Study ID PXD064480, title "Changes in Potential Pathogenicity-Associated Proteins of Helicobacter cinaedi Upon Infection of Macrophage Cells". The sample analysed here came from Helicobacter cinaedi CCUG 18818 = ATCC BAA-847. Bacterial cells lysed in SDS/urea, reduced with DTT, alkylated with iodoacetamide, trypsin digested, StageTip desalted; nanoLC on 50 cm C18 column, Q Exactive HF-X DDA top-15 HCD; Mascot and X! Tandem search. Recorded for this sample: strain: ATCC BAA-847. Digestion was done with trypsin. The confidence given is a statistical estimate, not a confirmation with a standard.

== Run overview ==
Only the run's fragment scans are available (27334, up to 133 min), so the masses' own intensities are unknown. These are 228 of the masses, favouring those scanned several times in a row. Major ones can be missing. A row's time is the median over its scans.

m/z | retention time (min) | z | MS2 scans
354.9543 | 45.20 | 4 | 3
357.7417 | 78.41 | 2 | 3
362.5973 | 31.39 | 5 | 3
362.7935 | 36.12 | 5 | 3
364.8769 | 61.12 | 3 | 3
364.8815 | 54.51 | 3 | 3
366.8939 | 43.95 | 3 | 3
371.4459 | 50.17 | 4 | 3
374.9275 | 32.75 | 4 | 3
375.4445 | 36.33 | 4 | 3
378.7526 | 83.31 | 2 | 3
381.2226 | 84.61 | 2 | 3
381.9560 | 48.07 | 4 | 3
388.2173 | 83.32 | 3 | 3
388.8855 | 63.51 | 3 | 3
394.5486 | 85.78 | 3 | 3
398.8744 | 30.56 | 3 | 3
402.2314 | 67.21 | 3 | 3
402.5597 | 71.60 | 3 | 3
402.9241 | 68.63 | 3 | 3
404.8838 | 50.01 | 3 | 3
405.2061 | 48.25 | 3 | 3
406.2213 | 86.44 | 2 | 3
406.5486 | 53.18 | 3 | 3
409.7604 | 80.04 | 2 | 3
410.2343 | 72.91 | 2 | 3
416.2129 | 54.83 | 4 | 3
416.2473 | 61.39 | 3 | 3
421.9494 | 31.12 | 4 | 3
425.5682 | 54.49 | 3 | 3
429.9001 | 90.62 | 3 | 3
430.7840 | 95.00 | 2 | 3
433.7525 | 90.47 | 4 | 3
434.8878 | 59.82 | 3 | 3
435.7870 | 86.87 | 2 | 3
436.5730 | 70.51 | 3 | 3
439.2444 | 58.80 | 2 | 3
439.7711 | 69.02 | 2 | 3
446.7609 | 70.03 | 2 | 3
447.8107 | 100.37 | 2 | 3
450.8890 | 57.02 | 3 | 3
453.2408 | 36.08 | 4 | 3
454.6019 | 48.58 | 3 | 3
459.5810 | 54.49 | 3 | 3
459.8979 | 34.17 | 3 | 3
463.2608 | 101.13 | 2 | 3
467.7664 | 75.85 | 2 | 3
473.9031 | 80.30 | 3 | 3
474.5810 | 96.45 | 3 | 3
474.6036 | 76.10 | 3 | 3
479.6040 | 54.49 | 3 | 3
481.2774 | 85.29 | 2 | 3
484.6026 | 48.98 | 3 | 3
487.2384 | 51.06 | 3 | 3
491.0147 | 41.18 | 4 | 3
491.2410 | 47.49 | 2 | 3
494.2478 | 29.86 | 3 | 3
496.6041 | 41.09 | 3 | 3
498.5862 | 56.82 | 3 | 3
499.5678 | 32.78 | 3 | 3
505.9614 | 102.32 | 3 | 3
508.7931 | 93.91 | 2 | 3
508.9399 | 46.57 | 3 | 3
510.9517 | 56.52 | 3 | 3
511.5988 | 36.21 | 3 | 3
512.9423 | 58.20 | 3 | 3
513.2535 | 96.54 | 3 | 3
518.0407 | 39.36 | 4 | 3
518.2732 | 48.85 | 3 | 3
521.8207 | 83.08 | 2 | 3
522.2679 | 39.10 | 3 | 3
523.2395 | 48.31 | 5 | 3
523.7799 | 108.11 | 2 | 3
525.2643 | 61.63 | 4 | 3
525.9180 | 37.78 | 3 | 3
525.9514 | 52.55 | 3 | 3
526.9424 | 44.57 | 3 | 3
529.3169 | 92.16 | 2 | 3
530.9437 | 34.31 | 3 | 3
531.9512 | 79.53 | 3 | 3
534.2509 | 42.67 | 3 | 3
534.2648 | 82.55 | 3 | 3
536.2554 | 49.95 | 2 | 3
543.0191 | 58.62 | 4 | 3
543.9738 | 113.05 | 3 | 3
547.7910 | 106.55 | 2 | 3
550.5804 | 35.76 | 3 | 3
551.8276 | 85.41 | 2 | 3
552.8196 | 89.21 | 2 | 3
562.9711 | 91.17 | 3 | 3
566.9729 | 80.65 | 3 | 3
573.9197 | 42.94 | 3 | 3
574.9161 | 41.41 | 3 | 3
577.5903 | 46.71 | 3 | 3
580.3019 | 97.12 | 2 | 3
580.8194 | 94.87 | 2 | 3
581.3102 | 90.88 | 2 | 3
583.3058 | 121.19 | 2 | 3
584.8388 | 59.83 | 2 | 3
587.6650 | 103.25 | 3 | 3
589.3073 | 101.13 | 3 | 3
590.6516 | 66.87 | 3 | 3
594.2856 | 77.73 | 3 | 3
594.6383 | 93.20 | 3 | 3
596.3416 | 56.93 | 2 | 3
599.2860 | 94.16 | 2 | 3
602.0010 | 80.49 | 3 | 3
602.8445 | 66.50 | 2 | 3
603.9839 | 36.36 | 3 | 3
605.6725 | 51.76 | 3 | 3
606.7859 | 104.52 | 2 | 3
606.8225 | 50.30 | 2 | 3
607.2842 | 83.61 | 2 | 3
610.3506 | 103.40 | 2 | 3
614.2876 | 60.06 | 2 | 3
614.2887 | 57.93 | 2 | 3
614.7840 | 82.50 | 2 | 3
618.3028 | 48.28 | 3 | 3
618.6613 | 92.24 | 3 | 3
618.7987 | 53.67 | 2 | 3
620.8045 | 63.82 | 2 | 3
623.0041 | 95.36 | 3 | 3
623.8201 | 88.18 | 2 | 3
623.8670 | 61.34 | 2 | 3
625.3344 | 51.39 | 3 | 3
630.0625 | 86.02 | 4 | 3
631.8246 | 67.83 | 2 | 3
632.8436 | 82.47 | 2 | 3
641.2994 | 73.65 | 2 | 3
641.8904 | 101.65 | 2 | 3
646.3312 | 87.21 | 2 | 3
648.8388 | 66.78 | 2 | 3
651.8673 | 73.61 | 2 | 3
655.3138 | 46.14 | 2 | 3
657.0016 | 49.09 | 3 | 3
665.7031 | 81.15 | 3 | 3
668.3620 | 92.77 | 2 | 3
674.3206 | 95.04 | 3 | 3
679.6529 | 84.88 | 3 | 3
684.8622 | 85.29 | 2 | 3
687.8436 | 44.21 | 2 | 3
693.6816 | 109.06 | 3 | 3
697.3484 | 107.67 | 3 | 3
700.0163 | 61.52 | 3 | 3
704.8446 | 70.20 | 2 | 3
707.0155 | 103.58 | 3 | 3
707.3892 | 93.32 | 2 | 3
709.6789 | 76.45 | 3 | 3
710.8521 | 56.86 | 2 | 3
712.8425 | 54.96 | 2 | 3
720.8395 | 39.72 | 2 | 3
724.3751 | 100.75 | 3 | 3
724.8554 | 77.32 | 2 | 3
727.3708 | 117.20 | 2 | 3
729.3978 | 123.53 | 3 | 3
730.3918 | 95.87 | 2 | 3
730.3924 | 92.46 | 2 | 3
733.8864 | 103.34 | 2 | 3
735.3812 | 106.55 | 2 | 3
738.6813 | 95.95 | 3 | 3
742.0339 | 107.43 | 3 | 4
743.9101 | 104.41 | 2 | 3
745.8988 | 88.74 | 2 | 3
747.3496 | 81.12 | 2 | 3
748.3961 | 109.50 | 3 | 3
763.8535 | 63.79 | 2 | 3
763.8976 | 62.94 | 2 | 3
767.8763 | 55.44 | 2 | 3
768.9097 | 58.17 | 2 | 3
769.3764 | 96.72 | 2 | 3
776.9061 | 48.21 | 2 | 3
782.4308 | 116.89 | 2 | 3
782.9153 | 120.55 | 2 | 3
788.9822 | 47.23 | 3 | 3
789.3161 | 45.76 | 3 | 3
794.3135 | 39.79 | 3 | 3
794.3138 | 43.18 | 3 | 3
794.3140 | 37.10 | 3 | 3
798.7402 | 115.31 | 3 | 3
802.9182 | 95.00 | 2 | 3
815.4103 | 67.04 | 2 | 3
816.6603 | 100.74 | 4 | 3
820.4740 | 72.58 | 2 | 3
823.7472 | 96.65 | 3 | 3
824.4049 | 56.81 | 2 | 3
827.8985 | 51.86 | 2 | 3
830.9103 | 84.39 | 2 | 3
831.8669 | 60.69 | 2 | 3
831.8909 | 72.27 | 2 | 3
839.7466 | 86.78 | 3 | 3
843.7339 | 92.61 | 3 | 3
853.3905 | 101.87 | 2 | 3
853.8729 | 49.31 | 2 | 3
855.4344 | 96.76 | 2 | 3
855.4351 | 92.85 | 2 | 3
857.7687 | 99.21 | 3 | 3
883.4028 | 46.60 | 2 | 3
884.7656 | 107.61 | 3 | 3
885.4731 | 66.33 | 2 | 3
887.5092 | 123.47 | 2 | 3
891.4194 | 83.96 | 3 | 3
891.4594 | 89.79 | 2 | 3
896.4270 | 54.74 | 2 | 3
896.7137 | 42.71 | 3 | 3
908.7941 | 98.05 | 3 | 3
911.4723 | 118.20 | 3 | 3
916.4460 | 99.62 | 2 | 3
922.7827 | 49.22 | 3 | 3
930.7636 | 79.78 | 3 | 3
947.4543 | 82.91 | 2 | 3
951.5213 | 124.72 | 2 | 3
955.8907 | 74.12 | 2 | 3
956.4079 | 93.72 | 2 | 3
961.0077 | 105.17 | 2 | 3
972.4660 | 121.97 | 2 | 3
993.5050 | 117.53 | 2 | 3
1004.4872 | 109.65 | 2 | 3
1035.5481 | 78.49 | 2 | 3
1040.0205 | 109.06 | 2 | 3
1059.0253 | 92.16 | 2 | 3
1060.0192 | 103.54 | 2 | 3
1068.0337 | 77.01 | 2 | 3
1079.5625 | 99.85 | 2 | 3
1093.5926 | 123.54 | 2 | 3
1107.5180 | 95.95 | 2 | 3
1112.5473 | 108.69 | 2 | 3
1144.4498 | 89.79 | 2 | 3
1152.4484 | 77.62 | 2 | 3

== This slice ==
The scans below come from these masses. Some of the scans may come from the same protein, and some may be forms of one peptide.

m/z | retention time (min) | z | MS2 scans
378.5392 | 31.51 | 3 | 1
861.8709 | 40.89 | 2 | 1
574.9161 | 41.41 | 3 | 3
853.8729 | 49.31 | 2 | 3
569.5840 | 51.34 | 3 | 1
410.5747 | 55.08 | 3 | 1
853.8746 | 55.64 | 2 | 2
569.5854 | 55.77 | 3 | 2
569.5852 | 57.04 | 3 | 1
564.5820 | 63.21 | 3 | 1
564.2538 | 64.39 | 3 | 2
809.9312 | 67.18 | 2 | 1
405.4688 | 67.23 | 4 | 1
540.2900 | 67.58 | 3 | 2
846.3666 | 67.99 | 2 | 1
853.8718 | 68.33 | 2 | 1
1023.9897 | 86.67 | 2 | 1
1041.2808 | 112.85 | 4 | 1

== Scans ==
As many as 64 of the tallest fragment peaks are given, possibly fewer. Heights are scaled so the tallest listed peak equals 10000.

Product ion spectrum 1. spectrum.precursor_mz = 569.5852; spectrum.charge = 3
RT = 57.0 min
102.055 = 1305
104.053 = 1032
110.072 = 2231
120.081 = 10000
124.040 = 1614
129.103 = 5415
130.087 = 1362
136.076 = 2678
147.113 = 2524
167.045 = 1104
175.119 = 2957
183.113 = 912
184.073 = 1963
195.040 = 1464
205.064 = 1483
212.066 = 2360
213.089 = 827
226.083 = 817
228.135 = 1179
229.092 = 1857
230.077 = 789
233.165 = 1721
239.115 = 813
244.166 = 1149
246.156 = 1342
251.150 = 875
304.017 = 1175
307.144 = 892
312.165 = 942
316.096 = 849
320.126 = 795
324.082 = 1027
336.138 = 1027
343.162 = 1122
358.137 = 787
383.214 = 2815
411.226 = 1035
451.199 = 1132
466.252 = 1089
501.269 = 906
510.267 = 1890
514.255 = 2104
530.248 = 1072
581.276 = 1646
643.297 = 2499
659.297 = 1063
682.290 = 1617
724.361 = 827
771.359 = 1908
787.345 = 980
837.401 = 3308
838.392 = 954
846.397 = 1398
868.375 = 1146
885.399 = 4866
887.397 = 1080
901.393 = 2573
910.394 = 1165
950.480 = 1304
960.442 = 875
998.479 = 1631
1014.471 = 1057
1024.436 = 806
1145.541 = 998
Fragment ions:
175.119  y_1
246.156  y_2
383.214  y_3
514.255  y_4
643.297  y_5
771.359  y_6
885.399  y_7
998.479  y_8
1145.541  y_9
229.092  b_2
358.137  b_3
868.375  y_7-NH3
212.066  b_2-NH3
102.055  immonium E
104.053  immonium M
110.072  immonium H
120.081  immonium F
Sequence: NNEGM(+15.99)FINQEMHAR (85%) or NNEGMFINQEM(+15.99)HAR (15%)
Too few site-determining ions to place the modification firmly.
From: PPIC-type PPIASE domain protein (HCCG_01073, A0ABN0BAC2)

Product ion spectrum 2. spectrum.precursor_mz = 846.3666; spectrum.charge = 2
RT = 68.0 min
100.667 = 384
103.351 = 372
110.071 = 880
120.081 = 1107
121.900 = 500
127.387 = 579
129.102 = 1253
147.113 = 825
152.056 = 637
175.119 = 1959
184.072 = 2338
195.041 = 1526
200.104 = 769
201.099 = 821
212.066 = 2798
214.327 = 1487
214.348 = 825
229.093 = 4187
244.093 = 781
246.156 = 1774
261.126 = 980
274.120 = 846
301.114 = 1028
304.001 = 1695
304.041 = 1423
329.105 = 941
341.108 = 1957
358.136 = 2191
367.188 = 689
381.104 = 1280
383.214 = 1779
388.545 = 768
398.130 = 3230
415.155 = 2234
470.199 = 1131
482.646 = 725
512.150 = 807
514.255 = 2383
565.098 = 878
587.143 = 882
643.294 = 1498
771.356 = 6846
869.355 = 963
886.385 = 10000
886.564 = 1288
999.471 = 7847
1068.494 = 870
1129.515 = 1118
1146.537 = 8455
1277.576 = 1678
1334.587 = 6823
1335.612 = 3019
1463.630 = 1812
Relative to scan 1, the neutral mass is about 15.02 Da lighter. Shared peaks include that scan's b_2, b_3, y_1, y_2, y_3, y_4, y_5 and y_6.
Fragment ions:
175.119  y_1
246.156  y_2
383.214  y_3
514.255  y_4
643.294  y_5
771.356  y_6
886.385  y_7
999.471  y_8
1146.537  y_9
1277.576  y_10
1334.587  y_11
1463.630  y_12
229.093  b_2
358.136  b_3
415.155  b_4
869.355  y_7-NH3
1129.515  y_9-NH3
212.066  b_2-NH3
341.108  b_3-NH3
398.130  b_4-NH3
201.099  a_2
244.093  int. NE
301.114  int. NEG
110.071  immonium H
120.081  immonium F
Sequence: NNEGMFIN(+0.98)QEMHAR (99%)
From: PPIC-type PPIASE domain protein (HCCG_01073, A0ABN0BAC2)

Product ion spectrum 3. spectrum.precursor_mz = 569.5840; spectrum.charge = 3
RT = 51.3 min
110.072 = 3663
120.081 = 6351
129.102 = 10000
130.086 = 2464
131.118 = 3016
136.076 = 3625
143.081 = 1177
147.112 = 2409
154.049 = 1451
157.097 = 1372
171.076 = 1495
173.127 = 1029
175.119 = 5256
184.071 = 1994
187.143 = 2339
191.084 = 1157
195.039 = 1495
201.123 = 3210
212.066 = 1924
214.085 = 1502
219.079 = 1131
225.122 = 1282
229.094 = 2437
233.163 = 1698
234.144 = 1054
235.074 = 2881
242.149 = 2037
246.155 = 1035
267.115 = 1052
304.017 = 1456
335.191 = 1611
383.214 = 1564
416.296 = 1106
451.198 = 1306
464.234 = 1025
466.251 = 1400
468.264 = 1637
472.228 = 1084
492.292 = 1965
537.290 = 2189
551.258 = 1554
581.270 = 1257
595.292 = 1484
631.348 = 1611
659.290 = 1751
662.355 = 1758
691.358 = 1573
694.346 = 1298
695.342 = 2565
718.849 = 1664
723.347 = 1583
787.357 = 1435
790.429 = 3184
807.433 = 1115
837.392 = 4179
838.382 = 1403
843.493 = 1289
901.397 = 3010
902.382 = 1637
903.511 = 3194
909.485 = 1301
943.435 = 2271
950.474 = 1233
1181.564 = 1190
The same precursor as scan 1, but 6 min earlier. A modification may sit on another residue here, which would move the fragments between the two sites. Recurring here: scan 1's b_2, y_1, y_2 and y_3.
Fragment ions:
175.119  y_1
246.155  y_2
383.214  y_3
659.290  y_5
787.357  y_6
901.397  y_7
451.198  y_7^2+
581.270  y_9^2+
229.094  b_2
466.251  y_4-CH4SO
595.292  y_5-CH4SO
723.347  y_6-CH4SO
837.392  y_7-CH4SO
950.474  y_8-CH4SO
212.066  b_2-NH3
902.382  b_8-H2O
110.072  immonium H
120.081  immonium F
Sequence: NNEGMFINQEM(+15.99)HAR (99%)
From: PPIC-type PPIASE domain protein (HCCG_01073, A0ABN0BAC2)

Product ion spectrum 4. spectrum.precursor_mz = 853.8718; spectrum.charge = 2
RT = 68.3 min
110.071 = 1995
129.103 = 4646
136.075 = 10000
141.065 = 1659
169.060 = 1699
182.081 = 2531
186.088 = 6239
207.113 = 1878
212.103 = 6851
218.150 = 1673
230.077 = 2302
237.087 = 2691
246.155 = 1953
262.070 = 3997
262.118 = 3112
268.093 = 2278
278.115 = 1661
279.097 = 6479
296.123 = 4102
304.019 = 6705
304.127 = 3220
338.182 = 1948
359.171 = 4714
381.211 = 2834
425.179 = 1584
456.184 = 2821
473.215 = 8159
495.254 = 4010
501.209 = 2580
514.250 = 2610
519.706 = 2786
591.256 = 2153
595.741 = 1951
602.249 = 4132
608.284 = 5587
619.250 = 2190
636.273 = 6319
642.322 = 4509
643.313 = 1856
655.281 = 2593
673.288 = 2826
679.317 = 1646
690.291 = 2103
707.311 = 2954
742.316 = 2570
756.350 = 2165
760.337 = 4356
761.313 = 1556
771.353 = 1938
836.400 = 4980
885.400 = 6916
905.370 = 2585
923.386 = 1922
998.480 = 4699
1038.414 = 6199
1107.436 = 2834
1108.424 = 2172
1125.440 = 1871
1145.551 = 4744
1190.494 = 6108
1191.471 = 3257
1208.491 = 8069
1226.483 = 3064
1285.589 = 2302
Same neutral mass as scan 1, in a different charge state, but 11 min later. The peaks in common include that scan's y_2, y_4, y_6, y_7, y_8 and y_9.
Fragment ions:
246.155  y_2
514.250  y_4
771.353  y_6
885.400  y_7
998.480  y_8
1145.551  y_9
110.071  immonium H
Sequence: NNEGM(+15.99)FINQEMHAR (90%)
From: PPIC-type PPIASE domain protein (HCCG_01073, A0ABN0BAC2)

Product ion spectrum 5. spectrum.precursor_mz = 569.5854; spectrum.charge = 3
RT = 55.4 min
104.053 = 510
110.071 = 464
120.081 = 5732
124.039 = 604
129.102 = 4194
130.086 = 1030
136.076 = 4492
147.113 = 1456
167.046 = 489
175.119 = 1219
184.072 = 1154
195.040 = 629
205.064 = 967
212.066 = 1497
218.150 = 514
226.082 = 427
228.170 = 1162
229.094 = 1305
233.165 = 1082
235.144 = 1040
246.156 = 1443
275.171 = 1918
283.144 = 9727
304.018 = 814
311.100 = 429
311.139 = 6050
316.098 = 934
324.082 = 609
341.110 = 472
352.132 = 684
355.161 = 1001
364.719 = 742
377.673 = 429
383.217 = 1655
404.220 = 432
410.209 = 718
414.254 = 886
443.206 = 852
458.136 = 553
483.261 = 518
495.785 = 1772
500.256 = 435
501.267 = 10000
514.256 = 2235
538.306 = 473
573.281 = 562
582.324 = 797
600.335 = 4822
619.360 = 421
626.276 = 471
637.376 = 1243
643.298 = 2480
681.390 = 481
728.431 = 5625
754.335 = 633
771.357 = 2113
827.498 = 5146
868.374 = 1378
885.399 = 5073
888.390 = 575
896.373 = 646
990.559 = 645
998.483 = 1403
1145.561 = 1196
The same precursor as scan 1, but 2 min earlier. Recurring here: that scan's y_2, y_3, y_4, y_5, y_6, y_7, y_8 and y_9.
Fragment ions:
175.119  y_1
246.156  y_2
383.217  y_3
514.256  y_4
643.298  y_5
771.357  y_6
885.399  y_7
443.206  y_7^2+
998.483  y_8
1145.561  y_9
573.281  y_9^2+
229.094  b_2
626.276  y_5-NH3
754.335  y_6-NH3
377.673  y_6-NH3^2+
868.374  y_7-NH3
212.066  b_2-NH3
341.110  b_3-NH3
352.132  int. GM(+15.99)F
104.053  immonium M
110.071  immonium H
120.081  immonium F
Sequence: NNEGM(+15.99)FINQEMHAR (99%)
From: PPIC-type PPIASE domain protein (HCCG_01073, A0ABN0BAC2)

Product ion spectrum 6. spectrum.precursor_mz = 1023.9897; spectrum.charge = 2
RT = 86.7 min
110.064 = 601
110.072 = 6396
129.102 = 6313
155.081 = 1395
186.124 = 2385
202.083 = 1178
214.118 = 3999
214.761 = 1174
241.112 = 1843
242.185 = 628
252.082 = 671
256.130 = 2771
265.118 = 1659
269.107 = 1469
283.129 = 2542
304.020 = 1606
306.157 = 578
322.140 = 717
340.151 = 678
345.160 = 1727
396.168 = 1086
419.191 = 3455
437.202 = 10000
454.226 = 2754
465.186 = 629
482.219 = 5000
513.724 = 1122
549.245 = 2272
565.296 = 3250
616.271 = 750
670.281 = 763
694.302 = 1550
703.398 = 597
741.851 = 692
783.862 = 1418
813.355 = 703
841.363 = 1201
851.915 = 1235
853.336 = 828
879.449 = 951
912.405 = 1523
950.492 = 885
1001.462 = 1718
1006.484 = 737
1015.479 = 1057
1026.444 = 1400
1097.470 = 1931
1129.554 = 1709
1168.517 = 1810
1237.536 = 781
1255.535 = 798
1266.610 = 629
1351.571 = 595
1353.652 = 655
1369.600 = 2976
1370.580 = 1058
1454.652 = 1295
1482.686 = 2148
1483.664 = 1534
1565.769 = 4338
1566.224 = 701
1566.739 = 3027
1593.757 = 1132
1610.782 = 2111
Fragment ions:
283.129  y_2
340.151  y_3
437.202  y_4
565.296  y_5
879.449  y_8
950.492  y_9
1565.769  y_15
851.915  y_16^2+
214.118  b_2
345.160  b_3
482.219  b_4
694.302  b_6
841.363  b_7
912.405  b_8
1026.444  b_9
513.724  b_9^2+
1097.470  b_10
549.245  b_10^2+
1168.517  b_11
1255.535  b_12
1369.600  b_13
1482.686  b_14
741.851  b_14^2+
1610.782  b_15
265.118  y_2-H2O
322.140  y_3-H2O
419.191  y_4-H2O
465.186  b_4-NH3
1237.536  b_12-H2O
1351.571  b_13-H2O
1593.757  b_15-NH3
186.124  a_2
454.226  a_4
1015.479  prec-NH3^2+
155.081  int. PG
202.083  int. SN
241.112  int. MH-CO
242.185  int. LK
256.130  int. PGT
269.107  int. MH
616.271  int. PDFANA
110.072  immonium H
Sequence: NVMHPDFANAASNLKPGTY (99%)
From: PPIC-type PPIASE domain protein (HCCG_01073, A0ABN0BAC2)

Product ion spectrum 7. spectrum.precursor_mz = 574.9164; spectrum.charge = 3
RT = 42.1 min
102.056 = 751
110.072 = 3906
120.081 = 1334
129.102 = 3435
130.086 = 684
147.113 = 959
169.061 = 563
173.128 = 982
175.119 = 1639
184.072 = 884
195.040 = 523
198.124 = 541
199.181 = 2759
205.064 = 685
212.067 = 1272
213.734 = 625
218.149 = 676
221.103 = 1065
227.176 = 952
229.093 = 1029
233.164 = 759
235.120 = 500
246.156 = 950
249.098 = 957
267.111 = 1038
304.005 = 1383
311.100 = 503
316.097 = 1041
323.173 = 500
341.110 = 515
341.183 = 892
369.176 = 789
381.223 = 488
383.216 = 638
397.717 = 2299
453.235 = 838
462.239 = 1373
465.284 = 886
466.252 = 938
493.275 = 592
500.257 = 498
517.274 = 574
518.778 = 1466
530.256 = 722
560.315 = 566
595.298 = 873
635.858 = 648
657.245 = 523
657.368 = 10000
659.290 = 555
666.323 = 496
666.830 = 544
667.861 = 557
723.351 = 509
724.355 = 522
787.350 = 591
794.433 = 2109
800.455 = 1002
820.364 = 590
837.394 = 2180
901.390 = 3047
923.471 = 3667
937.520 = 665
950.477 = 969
Against scan 5, the neutral mass is about 15.99 Da heavier. The peaks in common include that scan's b_2, y_1, y_2 and y_3. Moved by the same mass: that scan's y_4 to 530.256, y_5 to 659.290, y_6 to 787.350, y_7 to 901.390.
Fragment ions:
175.119  y_1
246.156  y_2
383.216  y_3
530.256  y_4
659.290  y_5
787.350  y_6
901.390  y_7
229.093  b_2
466.252  y_4-CH4SO
595.298  y_5-CH4SO
723.351  y_6-CH4SO
837.394  y_7-CH4SO
950.477  y_8-CH4SO
212.067  b_2-NH3
341.110  b_3-NH3
102.056  immonium E
110.072  immonium H
120.081  immonium F
Sequence: NNEGM(+15.99)FINQEM(+15.99)HAR (99%)
From: PPIC-type PPIASE domain protein (HCCG_01073, A0ABN0BAC2)

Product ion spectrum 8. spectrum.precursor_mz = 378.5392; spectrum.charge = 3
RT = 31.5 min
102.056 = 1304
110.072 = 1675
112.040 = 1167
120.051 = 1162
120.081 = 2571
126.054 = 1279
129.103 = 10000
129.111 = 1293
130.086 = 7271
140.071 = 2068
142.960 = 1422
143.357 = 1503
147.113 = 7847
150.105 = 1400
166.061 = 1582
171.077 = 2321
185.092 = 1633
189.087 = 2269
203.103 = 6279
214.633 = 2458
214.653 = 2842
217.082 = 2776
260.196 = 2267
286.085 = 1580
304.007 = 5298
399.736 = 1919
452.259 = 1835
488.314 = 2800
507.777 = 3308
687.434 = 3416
Fragment ions:
147.113  y_1
260.196  y_2
488.314  y_4
687.434  y_6
452.259  y_8^2+
129.103  y_1-H2O
130.086  y_1-NH3
399.736  y_7-H2O^2+
507.777  y_9-H2O^2+
203.103  a_2
189.087  int. ES-CO
217.082  int. ES
102.056  immonium E
Sequence: TESEAKDIIK (99%)
From: PPIC-type PPIASE domain protein (HCCG_01073, A0ABN0BAC2)

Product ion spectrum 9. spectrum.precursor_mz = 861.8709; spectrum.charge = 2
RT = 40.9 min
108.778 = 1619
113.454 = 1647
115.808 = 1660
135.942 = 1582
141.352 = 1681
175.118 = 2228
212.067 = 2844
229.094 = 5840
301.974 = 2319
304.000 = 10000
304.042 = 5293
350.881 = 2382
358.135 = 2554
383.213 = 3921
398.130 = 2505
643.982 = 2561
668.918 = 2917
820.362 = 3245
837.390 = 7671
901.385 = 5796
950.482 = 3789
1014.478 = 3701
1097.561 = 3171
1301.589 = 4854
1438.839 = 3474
The same neutral mass as scan 7, in a different charge state. Recurring here: scan 7's b_2, y_1, y_3 and y_7.
Fragment ions:
175.118  y_1
383.213  y_3
901.385  y_7
1014.478  y_8
229.094  b_2
358.135  b_3
837.390  y_7-CH4SO
950.482  y_8-CH4SO
212.067  b_2-NH3
398.130  b_4-NH3
Sequence: NNEGM(+15.99)FINQEM(+15.99)HAR (90%)
From: PPIC-type PPIASE domain protein (HCCG_01073, A0ABN0BAC2)

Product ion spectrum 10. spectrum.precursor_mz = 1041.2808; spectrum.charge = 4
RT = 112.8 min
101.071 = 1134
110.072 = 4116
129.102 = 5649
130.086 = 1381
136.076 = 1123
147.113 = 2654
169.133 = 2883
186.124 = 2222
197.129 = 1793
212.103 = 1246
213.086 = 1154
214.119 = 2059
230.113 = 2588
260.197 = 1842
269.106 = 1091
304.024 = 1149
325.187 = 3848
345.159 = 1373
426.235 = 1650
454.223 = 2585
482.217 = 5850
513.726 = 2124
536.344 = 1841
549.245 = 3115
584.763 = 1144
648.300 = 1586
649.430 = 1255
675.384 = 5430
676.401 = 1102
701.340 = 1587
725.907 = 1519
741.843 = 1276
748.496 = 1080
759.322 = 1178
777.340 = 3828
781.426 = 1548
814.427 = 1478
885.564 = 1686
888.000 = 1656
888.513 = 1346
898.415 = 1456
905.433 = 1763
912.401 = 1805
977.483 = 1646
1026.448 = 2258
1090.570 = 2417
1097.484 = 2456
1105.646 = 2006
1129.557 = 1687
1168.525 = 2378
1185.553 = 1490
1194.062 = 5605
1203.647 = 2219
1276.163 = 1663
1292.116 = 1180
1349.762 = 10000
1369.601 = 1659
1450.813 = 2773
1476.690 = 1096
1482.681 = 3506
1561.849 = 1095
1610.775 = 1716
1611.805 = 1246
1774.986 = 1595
Fragment ions:
147.113  y_1
260.197  y_2
536.344  y_4
649.430  y_5
748.496  y_6
885.564  y_7
1105.646  y_9
1349.762  y_11
675.384  y_11^2+
1450.813  y_12
725.907  y_12^2+
1774.986  y_15
888.000  y_15^2+
1276.163  y_22^2+
214.119  b_2
345.159  b_3
482.217  b_4
912.401  b_8
1026.448  b_9
513.726  b_9^2+
1097.484  b_10
549.245  b_10^2+
1168.525  b_11
584.763  b_11^2+
1369.601  b_13
1482.681  b_14
741.843  b_14^2+
1610.775  b_15
1194.062  b_22^2+
1292.116  b_24^2+
129.102  y_1-H2O
130.086  y_1-NH3
1561.849  y_13-NH3
781.426  y_13-NH3^2+
1185.553  b_22-NH3^2+
186.124  a_2
454.223  a_4
169.133  int. PV-CO
197.129  int. PV
212.103  int. TQ-H2O
213.086  int. PD
230.113  int. TQ
269.106  int. MH
325.187  int. PVQ
426.235  int. PVQT
648.300  int. PGTYTQ
701.340  int. PFGYHV
101.071  immonium Q
110.072  immonium H
136.076  immonium Y
Sequence: NVMHPDFANAASNLKPGTYTQEPVQTPFGYHVIYLIK at M+1 (99%)
From: PPIC-type PPIASE domain protein (HCCG_01073, A0ABN0BAC2)

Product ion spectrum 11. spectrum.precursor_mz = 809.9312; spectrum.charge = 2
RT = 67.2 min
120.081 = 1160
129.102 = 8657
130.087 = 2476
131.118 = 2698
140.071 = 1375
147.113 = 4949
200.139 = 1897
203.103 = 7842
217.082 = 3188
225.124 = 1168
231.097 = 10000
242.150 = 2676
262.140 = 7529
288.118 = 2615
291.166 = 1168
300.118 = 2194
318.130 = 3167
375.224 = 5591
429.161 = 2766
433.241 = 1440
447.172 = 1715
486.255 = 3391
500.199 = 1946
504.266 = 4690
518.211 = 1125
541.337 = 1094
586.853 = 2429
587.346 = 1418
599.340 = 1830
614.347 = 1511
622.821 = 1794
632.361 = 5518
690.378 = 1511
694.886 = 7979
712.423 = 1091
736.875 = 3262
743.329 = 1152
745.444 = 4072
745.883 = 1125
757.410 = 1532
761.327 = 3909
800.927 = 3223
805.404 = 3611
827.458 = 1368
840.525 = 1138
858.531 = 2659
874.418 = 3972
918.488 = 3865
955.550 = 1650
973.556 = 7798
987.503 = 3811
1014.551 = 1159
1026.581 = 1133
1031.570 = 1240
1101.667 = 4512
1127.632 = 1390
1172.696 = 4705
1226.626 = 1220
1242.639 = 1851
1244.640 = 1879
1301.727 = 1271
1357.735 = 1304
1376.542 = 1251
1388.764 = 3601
Against scan 8, the neutral mass is about 485.25 Da heavier. The peaks in common include scan 8's y_1. Shifted by that mass, divided by the ion's charge: that scan's y_2 to 745.444 (y_6 here), y_4 to 973.556 (y_8 here), y_6 to 1172.696 (y_10 here), y_8^2+ to 694.886 (y_12^2+ here).
Fragment ions:
147.113  y_1
262.140  y_2
375.224  y_3
504.266  y_4
632.361  y_5
745.444  y_6
858.531  y_7
973.556  y_8
1101.667  y_9
1172.696  y_10
586.853  y_10^2+
1301.727  y_11
1388.764  y_12
694.886  y_12^2+
231.097  b_2
318.130  b_3
447.172  b_4
518.211  b_5
761.327  b_7
874.418  b_8
987.503  b_9
1244.640  b_11
622.821  b_11^2+
1357.735  b_12
736.875  b_13^2+
129.102  y_1-H2O
130.087  y_1-NH3
486.255  y_4-H2O
614.347  y_5-H2O
840.525  y_7-H2O
955.550  y_8-H2O
300.118  b_3-H2O
429.161  b_4-H2O
500.199  b_5-H2O
743.329  b_7-H2O
1226.626  b_11-H2O
203.103  a_2
800.927  prec-H2O^2+
200.139  int. AK
217.082  int. ES
288.118  int. SEA
Sequence: TESEAKDIIKELDK (99%)
From: PPIC-type PPIASE domain protein (HCCG_01073, A0ABN0BAC2)

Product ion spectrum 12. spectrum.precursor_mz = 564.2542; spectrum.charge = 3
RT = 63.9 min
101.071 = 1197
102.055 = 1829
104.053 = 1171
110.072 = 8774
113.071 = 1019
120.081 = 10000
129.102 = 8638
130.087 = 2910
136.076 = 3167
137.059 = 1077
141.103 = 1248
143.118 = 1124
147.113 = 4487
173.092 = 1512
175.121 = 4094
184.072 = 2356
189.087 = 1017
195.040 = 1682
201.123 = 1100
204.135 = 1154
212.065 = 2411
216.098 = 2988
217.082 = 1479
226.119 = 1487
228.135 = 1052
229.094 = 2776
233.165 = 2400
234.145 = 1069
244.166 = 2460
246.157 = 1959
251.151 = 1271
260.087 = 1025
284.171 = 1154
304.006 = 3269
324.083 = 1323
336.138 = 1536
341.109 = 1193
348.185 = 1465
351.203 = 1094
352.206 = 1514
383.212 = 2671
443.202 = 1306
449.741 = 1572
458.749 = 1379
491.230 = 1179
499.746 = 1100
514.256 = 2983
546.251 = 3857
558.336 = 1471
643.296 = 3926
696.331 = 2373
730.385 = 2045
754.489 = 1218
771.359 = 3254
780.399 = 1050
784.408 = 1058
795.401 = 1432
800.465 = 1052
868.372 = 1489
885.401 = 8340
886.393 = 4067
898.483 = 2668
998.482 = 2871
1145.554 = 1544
Relative to scan 2, the neutral mass is about 0.98 Da lighter. The peaks in common include that scan's b_2, y_1, y_2, y_3, y_4, y_5 and y_6. Moved by the same mass: that scan's y_7 to 885.401, y_8 to 998.482, y_9 to 1145.554.
Fragment ions:
175.121  y_1
246.157  y_2
383.212  y_3
514.256  y_4
643.296  y_5
771.359  y_6
885.401  y_7
443.202  y_7^2+
998.482  y_8
499.746  y_8^2+
1145.554  y_9
229.094  b_2
868.372  y_7-NH3
491.230  y_8-NH3^2+
212.065  b_2-NH3
341.109  b_3-NH3
228.135  int. IN
336.138  int. GMF
101.071  immonium Q
102.055  immonium E
104.053  immonium M
110.072  immonium H
120.081  immonium F
Sequence: NNEGMFINQEMHAR (99%)
From: PPIC-type PPIASE domain protein (HCCG_01073, A0ABN0BAC2)

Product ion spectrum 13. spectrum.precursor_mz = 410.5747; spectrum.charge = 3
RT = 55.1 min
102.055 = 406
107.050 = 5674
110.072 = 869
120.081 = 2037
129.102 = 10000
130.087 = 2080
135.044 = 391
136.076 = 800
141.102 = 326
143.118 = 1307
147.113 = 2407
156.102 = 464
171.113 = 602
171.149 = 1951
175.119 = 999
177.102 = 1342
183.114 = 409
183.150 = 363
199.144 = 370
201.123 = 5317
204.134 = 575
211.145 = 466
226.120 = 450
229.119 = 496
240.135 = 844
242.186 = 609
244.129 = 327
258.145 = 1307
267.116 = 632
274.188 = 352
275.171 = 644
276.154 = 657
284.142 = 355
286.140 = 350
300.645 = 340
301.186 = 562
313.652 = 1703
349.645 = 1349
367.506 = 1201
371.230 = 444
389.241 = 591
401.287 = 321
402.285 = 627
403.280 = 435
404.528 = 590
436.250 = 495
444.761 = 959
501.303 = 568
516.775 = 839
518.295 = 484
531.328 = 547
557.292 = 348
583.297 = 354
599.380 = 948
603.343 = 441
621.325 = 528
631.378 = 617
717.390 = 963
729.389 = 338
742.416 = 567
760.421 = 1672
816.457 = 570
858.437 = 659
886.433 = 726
Fragment ions:
147.113  y_1
204.134  y_2
275.171  y_3
518.295  y_5
631.378  y_6
760.421  y_7
444.761  y_8^2+
501.303  y_9^2+
229.119  b_2
129.102  y_1-H2O
130.087  y_1-NH3
258.145  y_3-NH3
742.416  y_7-H2O
436.250  y_8-NH3^2+
201.123  a_2
371.230  int. IKE
102.055  immonium E
Sequence: DIIKELDKAGK (99%)
From: PPIC-type PPIASE domain protein (HCCG_01073, A0ABN0BAC2)

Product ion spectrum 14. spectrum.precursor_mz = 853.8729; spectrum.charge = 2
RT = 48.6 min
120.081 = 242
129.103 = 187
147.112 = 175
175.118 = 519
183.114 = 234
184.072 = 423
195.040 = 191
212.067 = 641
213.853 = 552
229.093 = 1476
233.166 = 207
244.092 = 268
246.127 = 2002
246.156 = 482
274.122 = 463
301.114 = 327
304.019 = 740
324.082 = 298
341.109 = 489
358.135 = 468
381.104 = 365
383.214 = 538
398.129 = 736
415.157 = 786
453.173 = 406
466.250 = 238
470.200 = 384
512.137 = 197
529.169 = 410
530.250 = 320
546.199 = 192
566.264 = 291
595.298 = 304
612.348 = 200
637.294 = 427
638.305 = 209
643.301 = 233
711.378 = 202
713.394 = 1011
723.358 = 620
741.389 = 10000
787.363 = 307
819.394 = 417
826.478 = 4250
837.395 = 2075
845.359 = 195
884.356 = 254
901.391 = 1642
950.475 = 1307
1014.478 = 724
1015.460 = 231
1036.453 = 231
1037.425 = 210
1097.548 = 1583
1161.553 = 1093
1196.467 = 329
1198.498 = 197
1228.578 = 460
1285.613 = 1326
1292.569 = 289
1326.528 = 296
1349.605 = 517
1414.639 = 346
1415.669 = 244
The same neutral mass as scan 3, at another charge, but 3 min earlier. The peaks in common include that scan's b_2, y_1, y_2, y_3 and y_7.
Fragment ions:
175.118  y_1
246.156  y_2
383.214  y_3
530.250  y_4
901.391  y_7
1014.478  y_8
1161.553  y_9
1349.605  y_11
229.093  b_2
358.135  b_3
415.157  b_4
546.199  b_5
466.250  y_4-CH4SO
595.298  y_5-CH4SO
723.358  y_6-CH4SO
837.395  y_7-CH4SO
884.356  y_7-NH3
950.475  y_8-CH4SO
1097.548  y_9-CH4SO
1285.613  y_11-CH4SO
212.067  b_2-NH3
341.109  b_3-NH3
398.129  b_4-NH3
529.169  b_5-NH3
845.359  prec-NH3^2+
301.114  int. NEG
120.081  immonium F
Sequence: NNEGMFINQEM(+15.99)HAR (99%)
From: PPIC-type PPIASE domain protein (HCCG_01073, A0ABN0BAC2)

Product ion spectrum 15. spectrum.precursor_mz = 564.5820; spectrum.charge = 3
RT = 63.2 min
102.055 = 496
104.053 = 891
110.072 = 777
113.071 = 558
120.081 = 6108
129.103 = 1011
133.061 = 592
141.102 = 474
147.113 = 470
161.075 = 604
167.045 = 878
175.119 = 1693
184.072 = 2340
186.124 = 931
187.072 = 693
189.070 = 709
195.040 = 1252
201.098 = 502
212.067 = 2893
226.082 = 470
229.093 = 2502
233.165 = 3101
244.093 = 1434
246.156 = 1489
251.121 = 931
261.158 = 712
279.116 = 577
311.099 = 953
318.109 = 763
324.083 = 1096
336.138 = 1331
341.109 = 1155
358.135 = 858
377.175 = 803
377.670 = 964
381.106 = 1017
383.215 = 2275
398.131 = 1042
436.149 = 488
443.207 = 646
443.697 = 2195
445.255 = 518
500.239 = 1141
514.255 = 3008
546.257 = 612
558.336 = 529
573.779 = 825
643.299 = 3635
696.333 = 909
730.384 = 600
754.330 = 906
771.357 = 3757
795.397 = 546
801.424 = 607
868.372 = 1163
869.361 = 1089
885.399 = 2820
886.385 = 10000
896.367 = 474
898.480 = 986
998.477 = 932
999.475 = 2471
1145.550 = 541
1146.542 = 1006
Same neutral mass as scan 2, in a different charge state, but 5 min earlier. The peaks in common include that scan's y_2, y_3, y_4, y_5, y_6, y_7, y_8 and y_9.
Fragment ions:
175.119  y_1
246.156  y_2
383.215  y_3
514.255  y_4
643.299  y_5
771.357  y_6
886.385  y_7
443.697  y_7^2+
999.475  y_8
500.239  y_8^2+
1146.542  y_9
573.779  y_9^2+
229.093  b_2
358.135  b_3
754.330  y_6-NH3
377.175  y_6-H2O^2+
377.670  y_6-NH3^2+
868.372  y_7-H2O
869.361  y_7-NH3
212.067  b_2-NH3
341.109  b_3-NH3
398.131  b_4-NH3
201.098  a_2
161.075  int. GM-CO
187.072  int. EG
189.070  int. GM
226.082  int. NE-H2O
233.165  int. FI-CO
244.093  int. NE
251.121  int. MF-CO
261.158  int. FI
279.116  int. MF
336.138  int. GMF
102.055  immonium E
104.053  immonium M
110.072  immonium H
120.081  immonium F
Sequence: NNEGMFIN(+0.98)QEMHAR (99%)
From: PPIC-type PPIASE domain protein (HCCG_01073, A0ABN0BAC2)

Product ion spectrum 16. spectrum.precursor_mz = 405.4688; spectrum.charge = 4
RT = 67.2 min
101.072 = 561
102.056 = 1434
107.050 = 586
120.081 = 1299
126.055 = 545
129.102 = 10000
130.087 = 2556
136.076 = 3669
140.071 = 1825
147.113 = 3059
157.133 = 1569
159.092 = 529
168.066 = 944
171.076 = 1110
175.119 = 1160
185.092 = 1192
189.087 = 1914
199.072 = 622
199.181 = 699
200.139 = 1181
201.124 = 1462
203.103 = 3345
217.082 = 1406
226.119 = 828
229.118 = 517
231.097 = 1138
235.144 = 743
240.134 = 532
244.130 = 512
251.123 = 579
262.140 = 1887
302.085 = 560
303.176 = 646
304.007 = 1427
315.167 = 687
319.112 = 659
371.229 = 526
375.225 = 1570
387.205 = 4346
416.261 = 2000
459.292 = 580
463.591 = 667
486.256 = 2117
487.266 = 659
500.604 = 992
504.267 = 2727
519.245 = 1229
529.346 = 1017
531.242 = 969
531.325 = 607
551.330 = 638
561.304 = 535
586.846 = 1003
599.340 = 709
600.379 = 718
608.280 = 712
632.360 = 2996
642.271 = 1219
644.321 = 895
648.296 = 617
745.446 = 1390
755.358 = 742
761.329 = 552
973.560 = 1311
The same neutral mass as scan 11, at another charge and at about the same time. Shared peaks include that scan's y_1, y_2, y_3, y_4, y_5, y_6, y_8 and y_10^2+.
Fragment ions:
147.113  y_1
262.140  y_2
375.225  y_3
504.267  y_4
632.360  y_5
745.446  y_6
973.560  y_8
551.330  y_9^2+
586.846  y_10^2+
463.591  y_12^3+
231.097  b_2
761.329  b_7
129.102  y_1-H2O
130.087  y_1-NH3
244.130  y_2-H2O
486.256  y_4-H2O
203.103  a_2
315.167  int. AKD
371.229  int. IKE
102.056  immonium E
Sequence: TESEAKDIIKELDK (99%)
From: PPIC-type PPIASE domain protein (HCCG_01073, A0ABN0BAC2)

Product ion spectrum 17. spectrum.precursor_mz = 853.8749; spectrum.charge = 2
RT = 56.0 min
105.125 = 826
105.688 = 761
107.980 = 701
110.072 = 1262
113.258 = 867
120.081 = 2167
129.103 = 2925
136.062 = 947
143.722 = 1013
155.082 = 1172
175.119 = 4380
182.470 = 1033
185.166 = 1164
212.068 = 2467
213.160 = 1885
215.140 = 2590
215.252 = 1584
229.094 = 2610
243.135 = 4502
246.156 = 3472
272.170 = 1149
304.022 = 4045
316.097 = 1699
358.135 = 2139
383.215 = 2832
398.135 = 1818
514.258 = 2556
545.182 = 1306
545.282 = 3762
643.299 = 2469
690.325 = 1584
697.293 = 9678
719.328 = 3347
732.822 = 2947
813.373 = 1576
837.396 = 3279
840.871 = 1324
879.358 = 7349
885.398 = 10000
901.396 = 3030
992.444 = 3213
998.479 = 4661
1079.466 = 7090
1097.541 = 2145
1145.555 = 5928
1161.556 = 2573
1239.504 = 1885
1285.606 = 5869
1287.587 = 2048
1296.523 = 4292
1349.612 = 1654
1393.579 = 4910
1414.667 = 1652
Same neutral mass as scan 5, in a different charge state. Shared peaks include scan 5's y_1, y_2, y_3, y_4, y_5, y_7, y_8 and y_9.
Fragment ions:
175.119  y_1
246.156  y_2
383.215  y_3
514.258  y_4
643.299  y_5
885.398  y_7
998.479  y_8
1145.555  y_9
1349.612  y_11
229.094  b_2
358.135  b_3
1285.606  y_11-CH4SO
212.068  b_2-NH3
398.135  b_4-NH3
110.072  immonium H
120.081  immonium F
Sequence: NNEGM(+15.99)FINQEMHAR (99%)
From: PPIC-type PPIASE domain protein (HCCG_01073, A0ABN0BAC2)

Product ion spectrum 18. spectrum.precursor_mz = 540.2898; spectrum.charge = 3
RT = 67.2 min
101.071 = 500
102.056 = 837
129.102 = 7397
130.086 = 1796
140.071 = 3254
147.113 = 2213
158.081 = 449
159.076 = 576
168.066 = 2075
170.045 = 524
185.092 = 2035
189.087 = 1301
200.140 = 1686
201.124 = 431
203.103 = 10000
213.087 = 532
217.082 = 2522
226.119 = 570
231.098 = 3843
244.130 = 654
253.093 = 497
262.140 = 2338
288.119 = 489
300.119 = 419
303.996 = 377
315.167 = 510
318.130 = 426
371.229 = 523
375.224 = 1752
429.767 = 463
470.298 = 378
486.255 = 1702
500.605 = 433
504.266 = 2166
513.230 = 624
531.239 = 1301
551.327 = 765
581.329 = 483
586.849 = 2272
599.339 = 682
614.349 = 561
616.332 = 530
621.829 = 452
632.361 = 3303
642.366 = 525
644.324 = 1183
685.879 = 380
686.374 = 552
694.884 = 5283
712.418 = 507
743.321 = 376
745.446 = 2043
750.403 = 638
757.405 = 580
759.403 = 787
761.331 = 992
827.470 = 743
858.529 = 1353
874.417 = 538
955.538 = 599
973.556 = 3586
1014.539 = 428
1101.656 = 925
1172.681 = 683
Same neutral mass as scan 11, in a different charge state and at about the same time. Shared peaks include scan 11's y_5, y_6, y_7, y_8, y_9, y_10, y_10^2+ and y_12^2+.
Fragment ions:
147.113  y_1
262.140  y_2
375.224  y_3
504.266  y_4
632.361  y_5
745.446  y_6
858.529  y_7
429.767  y_7^2+
973.556  y_8
1101.656  y_9
551.327  y_9^2+
1172.681  y_10
586.849  y_10^2+
694.884  y_12^2+
759.403  y_13^2+
231.098  b_2
318.130  b_3
761.331  b_7
874.417  b_8
129.102  y_1-H2O
130.086  y_1-NH3
244.130  y_2-H2O
486.255  y_4-H2O
614.349  y_5-H2O
955.538  y_8-H2O
642.366  y_11-H2O^2+
685.879  y_12-H2O^2+
686.374  y_12-NH3^2+
750.403  y_13-H2O^2+
213.087  b_2-H2O
300.119  b_3-H2O
743.321  b_7-H2O
203.103  a_2
189.087  int. ES-CO
200.140  int. AK
217.082  int. ES
288.119  int. SEA
315.167  int. AKD
371.229  int. IKE
470.298  int. KDII
102.056  immonium E
Sequence: TESEAKDIIKELDK (99%)
From: PPIC-type PPIASE domain protein (HCCG_01073, A0ABN0BAC2)

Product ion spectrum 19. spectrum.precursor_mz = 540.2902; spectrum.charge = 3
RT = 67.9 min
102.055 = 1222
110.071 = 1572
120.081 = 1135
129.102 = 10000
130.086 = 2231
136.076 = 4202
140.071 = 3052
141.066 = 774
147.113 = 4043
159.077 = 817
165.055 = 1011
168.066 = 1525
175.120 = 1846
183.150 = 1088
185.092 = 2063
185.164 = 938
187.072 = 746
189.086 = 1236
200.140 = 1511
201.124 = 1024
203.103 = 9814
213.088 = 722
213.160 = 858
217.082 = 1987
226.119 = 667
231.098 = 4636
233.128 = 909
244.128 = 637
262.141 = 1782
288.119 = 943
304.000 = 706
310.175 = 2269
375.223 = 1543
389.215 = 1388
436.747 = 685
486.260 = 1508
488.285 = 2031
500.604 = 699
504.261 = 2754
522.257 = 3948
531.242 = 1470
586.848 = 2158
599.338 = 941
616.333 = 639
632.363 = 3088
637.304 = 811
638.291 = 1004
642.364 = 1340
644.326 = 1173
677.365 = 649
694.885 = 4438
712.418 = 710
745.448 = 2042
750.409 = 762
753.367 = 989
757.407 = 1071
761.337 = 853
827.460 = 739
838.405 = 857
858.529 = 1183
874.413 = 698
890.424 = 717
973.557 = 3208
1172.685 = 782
The same neutral mass as scan 11, in a different charge state. Shared peaks include scan 11's y_4, y_5, y_6, y_7, y_8, y_10, y_10^2+ and y_12^2+.
Fragment ions:
147.113  y_1
262.141  y_2
375.223  y_3
504.261  y_4
632.363  y_5
745.448  y_6
858.529  y_7
973.557  y_8
1172.685  y_10
586.848  y_10^2+
694.885  y_12^2+
231.098  b_2
761.337  b_7
874.413  b_8
129.102  y_1-H2O
130.086  y_1-NH3
244.128  y_2-H2O
486.260  y_4-H2O
642.364  y_11-H2O^2+
750.409  y_13-H2O^2+
213.088  b_2-H2O
203.103  a_2
189.086  int. ES-CO
200.140  int. AK
217.082  int. ES
288.119  int. SEA
102.055  immonium E
Sequence: TESEAKDIIKELDK (99%)
From: PPIC-type PPIASE domain protein (HCCG_01073, A0ABN0BAC2)

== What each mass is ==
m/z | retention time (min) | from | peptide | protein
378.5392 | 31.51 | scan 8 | TESEAKDIIK | PPIC-type PPIASE domain protein (A0ABN0BAC2)
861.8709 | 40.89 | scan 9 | NNEGM(+15.99)FINQEM(+15.99)HAR | PPIC-type PPIASE domain protein (A0ABN0BAC2)
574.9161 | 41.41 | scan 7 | NNEGM(+15.99)FINQEM(+15.99)HAR | PPIC-type PPIASE domain protein (A0ABN0BAC2)
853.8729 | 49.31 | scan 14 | NNEGMFINQEM(+15.99)HAR | PPIC-type PPIASE domain protein (A0ABN0BAC2)
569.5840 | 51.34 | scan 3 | NNEGMFINQEM(+15.99)HAR | PPIC-type PPIASE domain protein (A0ABN0BAC2)
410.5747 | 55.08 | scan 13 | DIIKELDKAGK | PPIC-type PPIASE domain protein (A0ABN0BAC2)
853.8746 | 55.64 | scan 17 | NNEGM(+15.99)FINQEMHAR | PPIC-type PPIASE domain protein (A0ABN0BAC2)
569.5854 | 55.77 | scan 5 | NNEGM(+15.99)FINQEMHAR | PPIC-type PPIASE domain protein (A0ABN0BAC2)
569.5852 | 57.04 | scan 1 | NNEGM(+15.99)FINQEMHAR (site uncertain) | PPIC-type PPIASE domain protein (A0ABN0BAC2)
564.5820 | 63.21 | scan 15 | NNEGMFIN(+0.98)QEMHAR | PPIC-type PPIASE domain protein (A0ABN0BAC2)
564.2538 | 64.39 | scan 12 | NNEGMFINQEMHAR | PPIC-type PPIASE domain protein (A0ABN0BAC2)
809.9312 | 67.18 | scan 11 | TESEAKDIIKELDK | PPIC-type PPIASE domain protein (A0ABN0BAC2)
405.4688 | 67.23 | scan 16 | TESEAKDIIKELDK | PPIC-type PPIASE domain protein (A0ABN0BAC2)
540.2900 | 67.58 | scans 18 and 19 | TESEAKDIIKELDK | PPIC-type PPIASE domain protein (A0ABN0BAC2)
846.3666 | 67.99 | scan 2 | NNEGMFIN(+0.98)QEMHAR | PPIC-type PPIASE domain protein (A0ABN0BAC2)
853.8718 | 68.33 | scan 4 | NNEGM(+15.99)FINQEMHAR | PPIC-type PPIASE domain protein (A0ABN0BAC2)
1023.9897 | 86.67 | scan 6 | NVMHPDFANAASNLKPGTY | PPIC-type PPIASE domain protein (A0ABN0BAC2)
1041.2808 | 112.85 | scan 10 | NVMHPDFANAASNLKPGTYTQEPVQTPFGYHVIYLIK at M+1 | PPIC-type PPIASE domain protein (A0ABN0BAC2)

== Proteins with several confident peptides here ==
- Scans 1, 2, 3, 4, 5, 6, 7, 8, 9, 10, 11, 12, 13, 14, 15, 16, 17, 18 and 19: 6 peptides of PPIC-type PPIASE domain protein (HCCG_01073, A0ABN0BAC2). These scans cover residues 145-158, 164-180 and 214-250 of its 296 residues.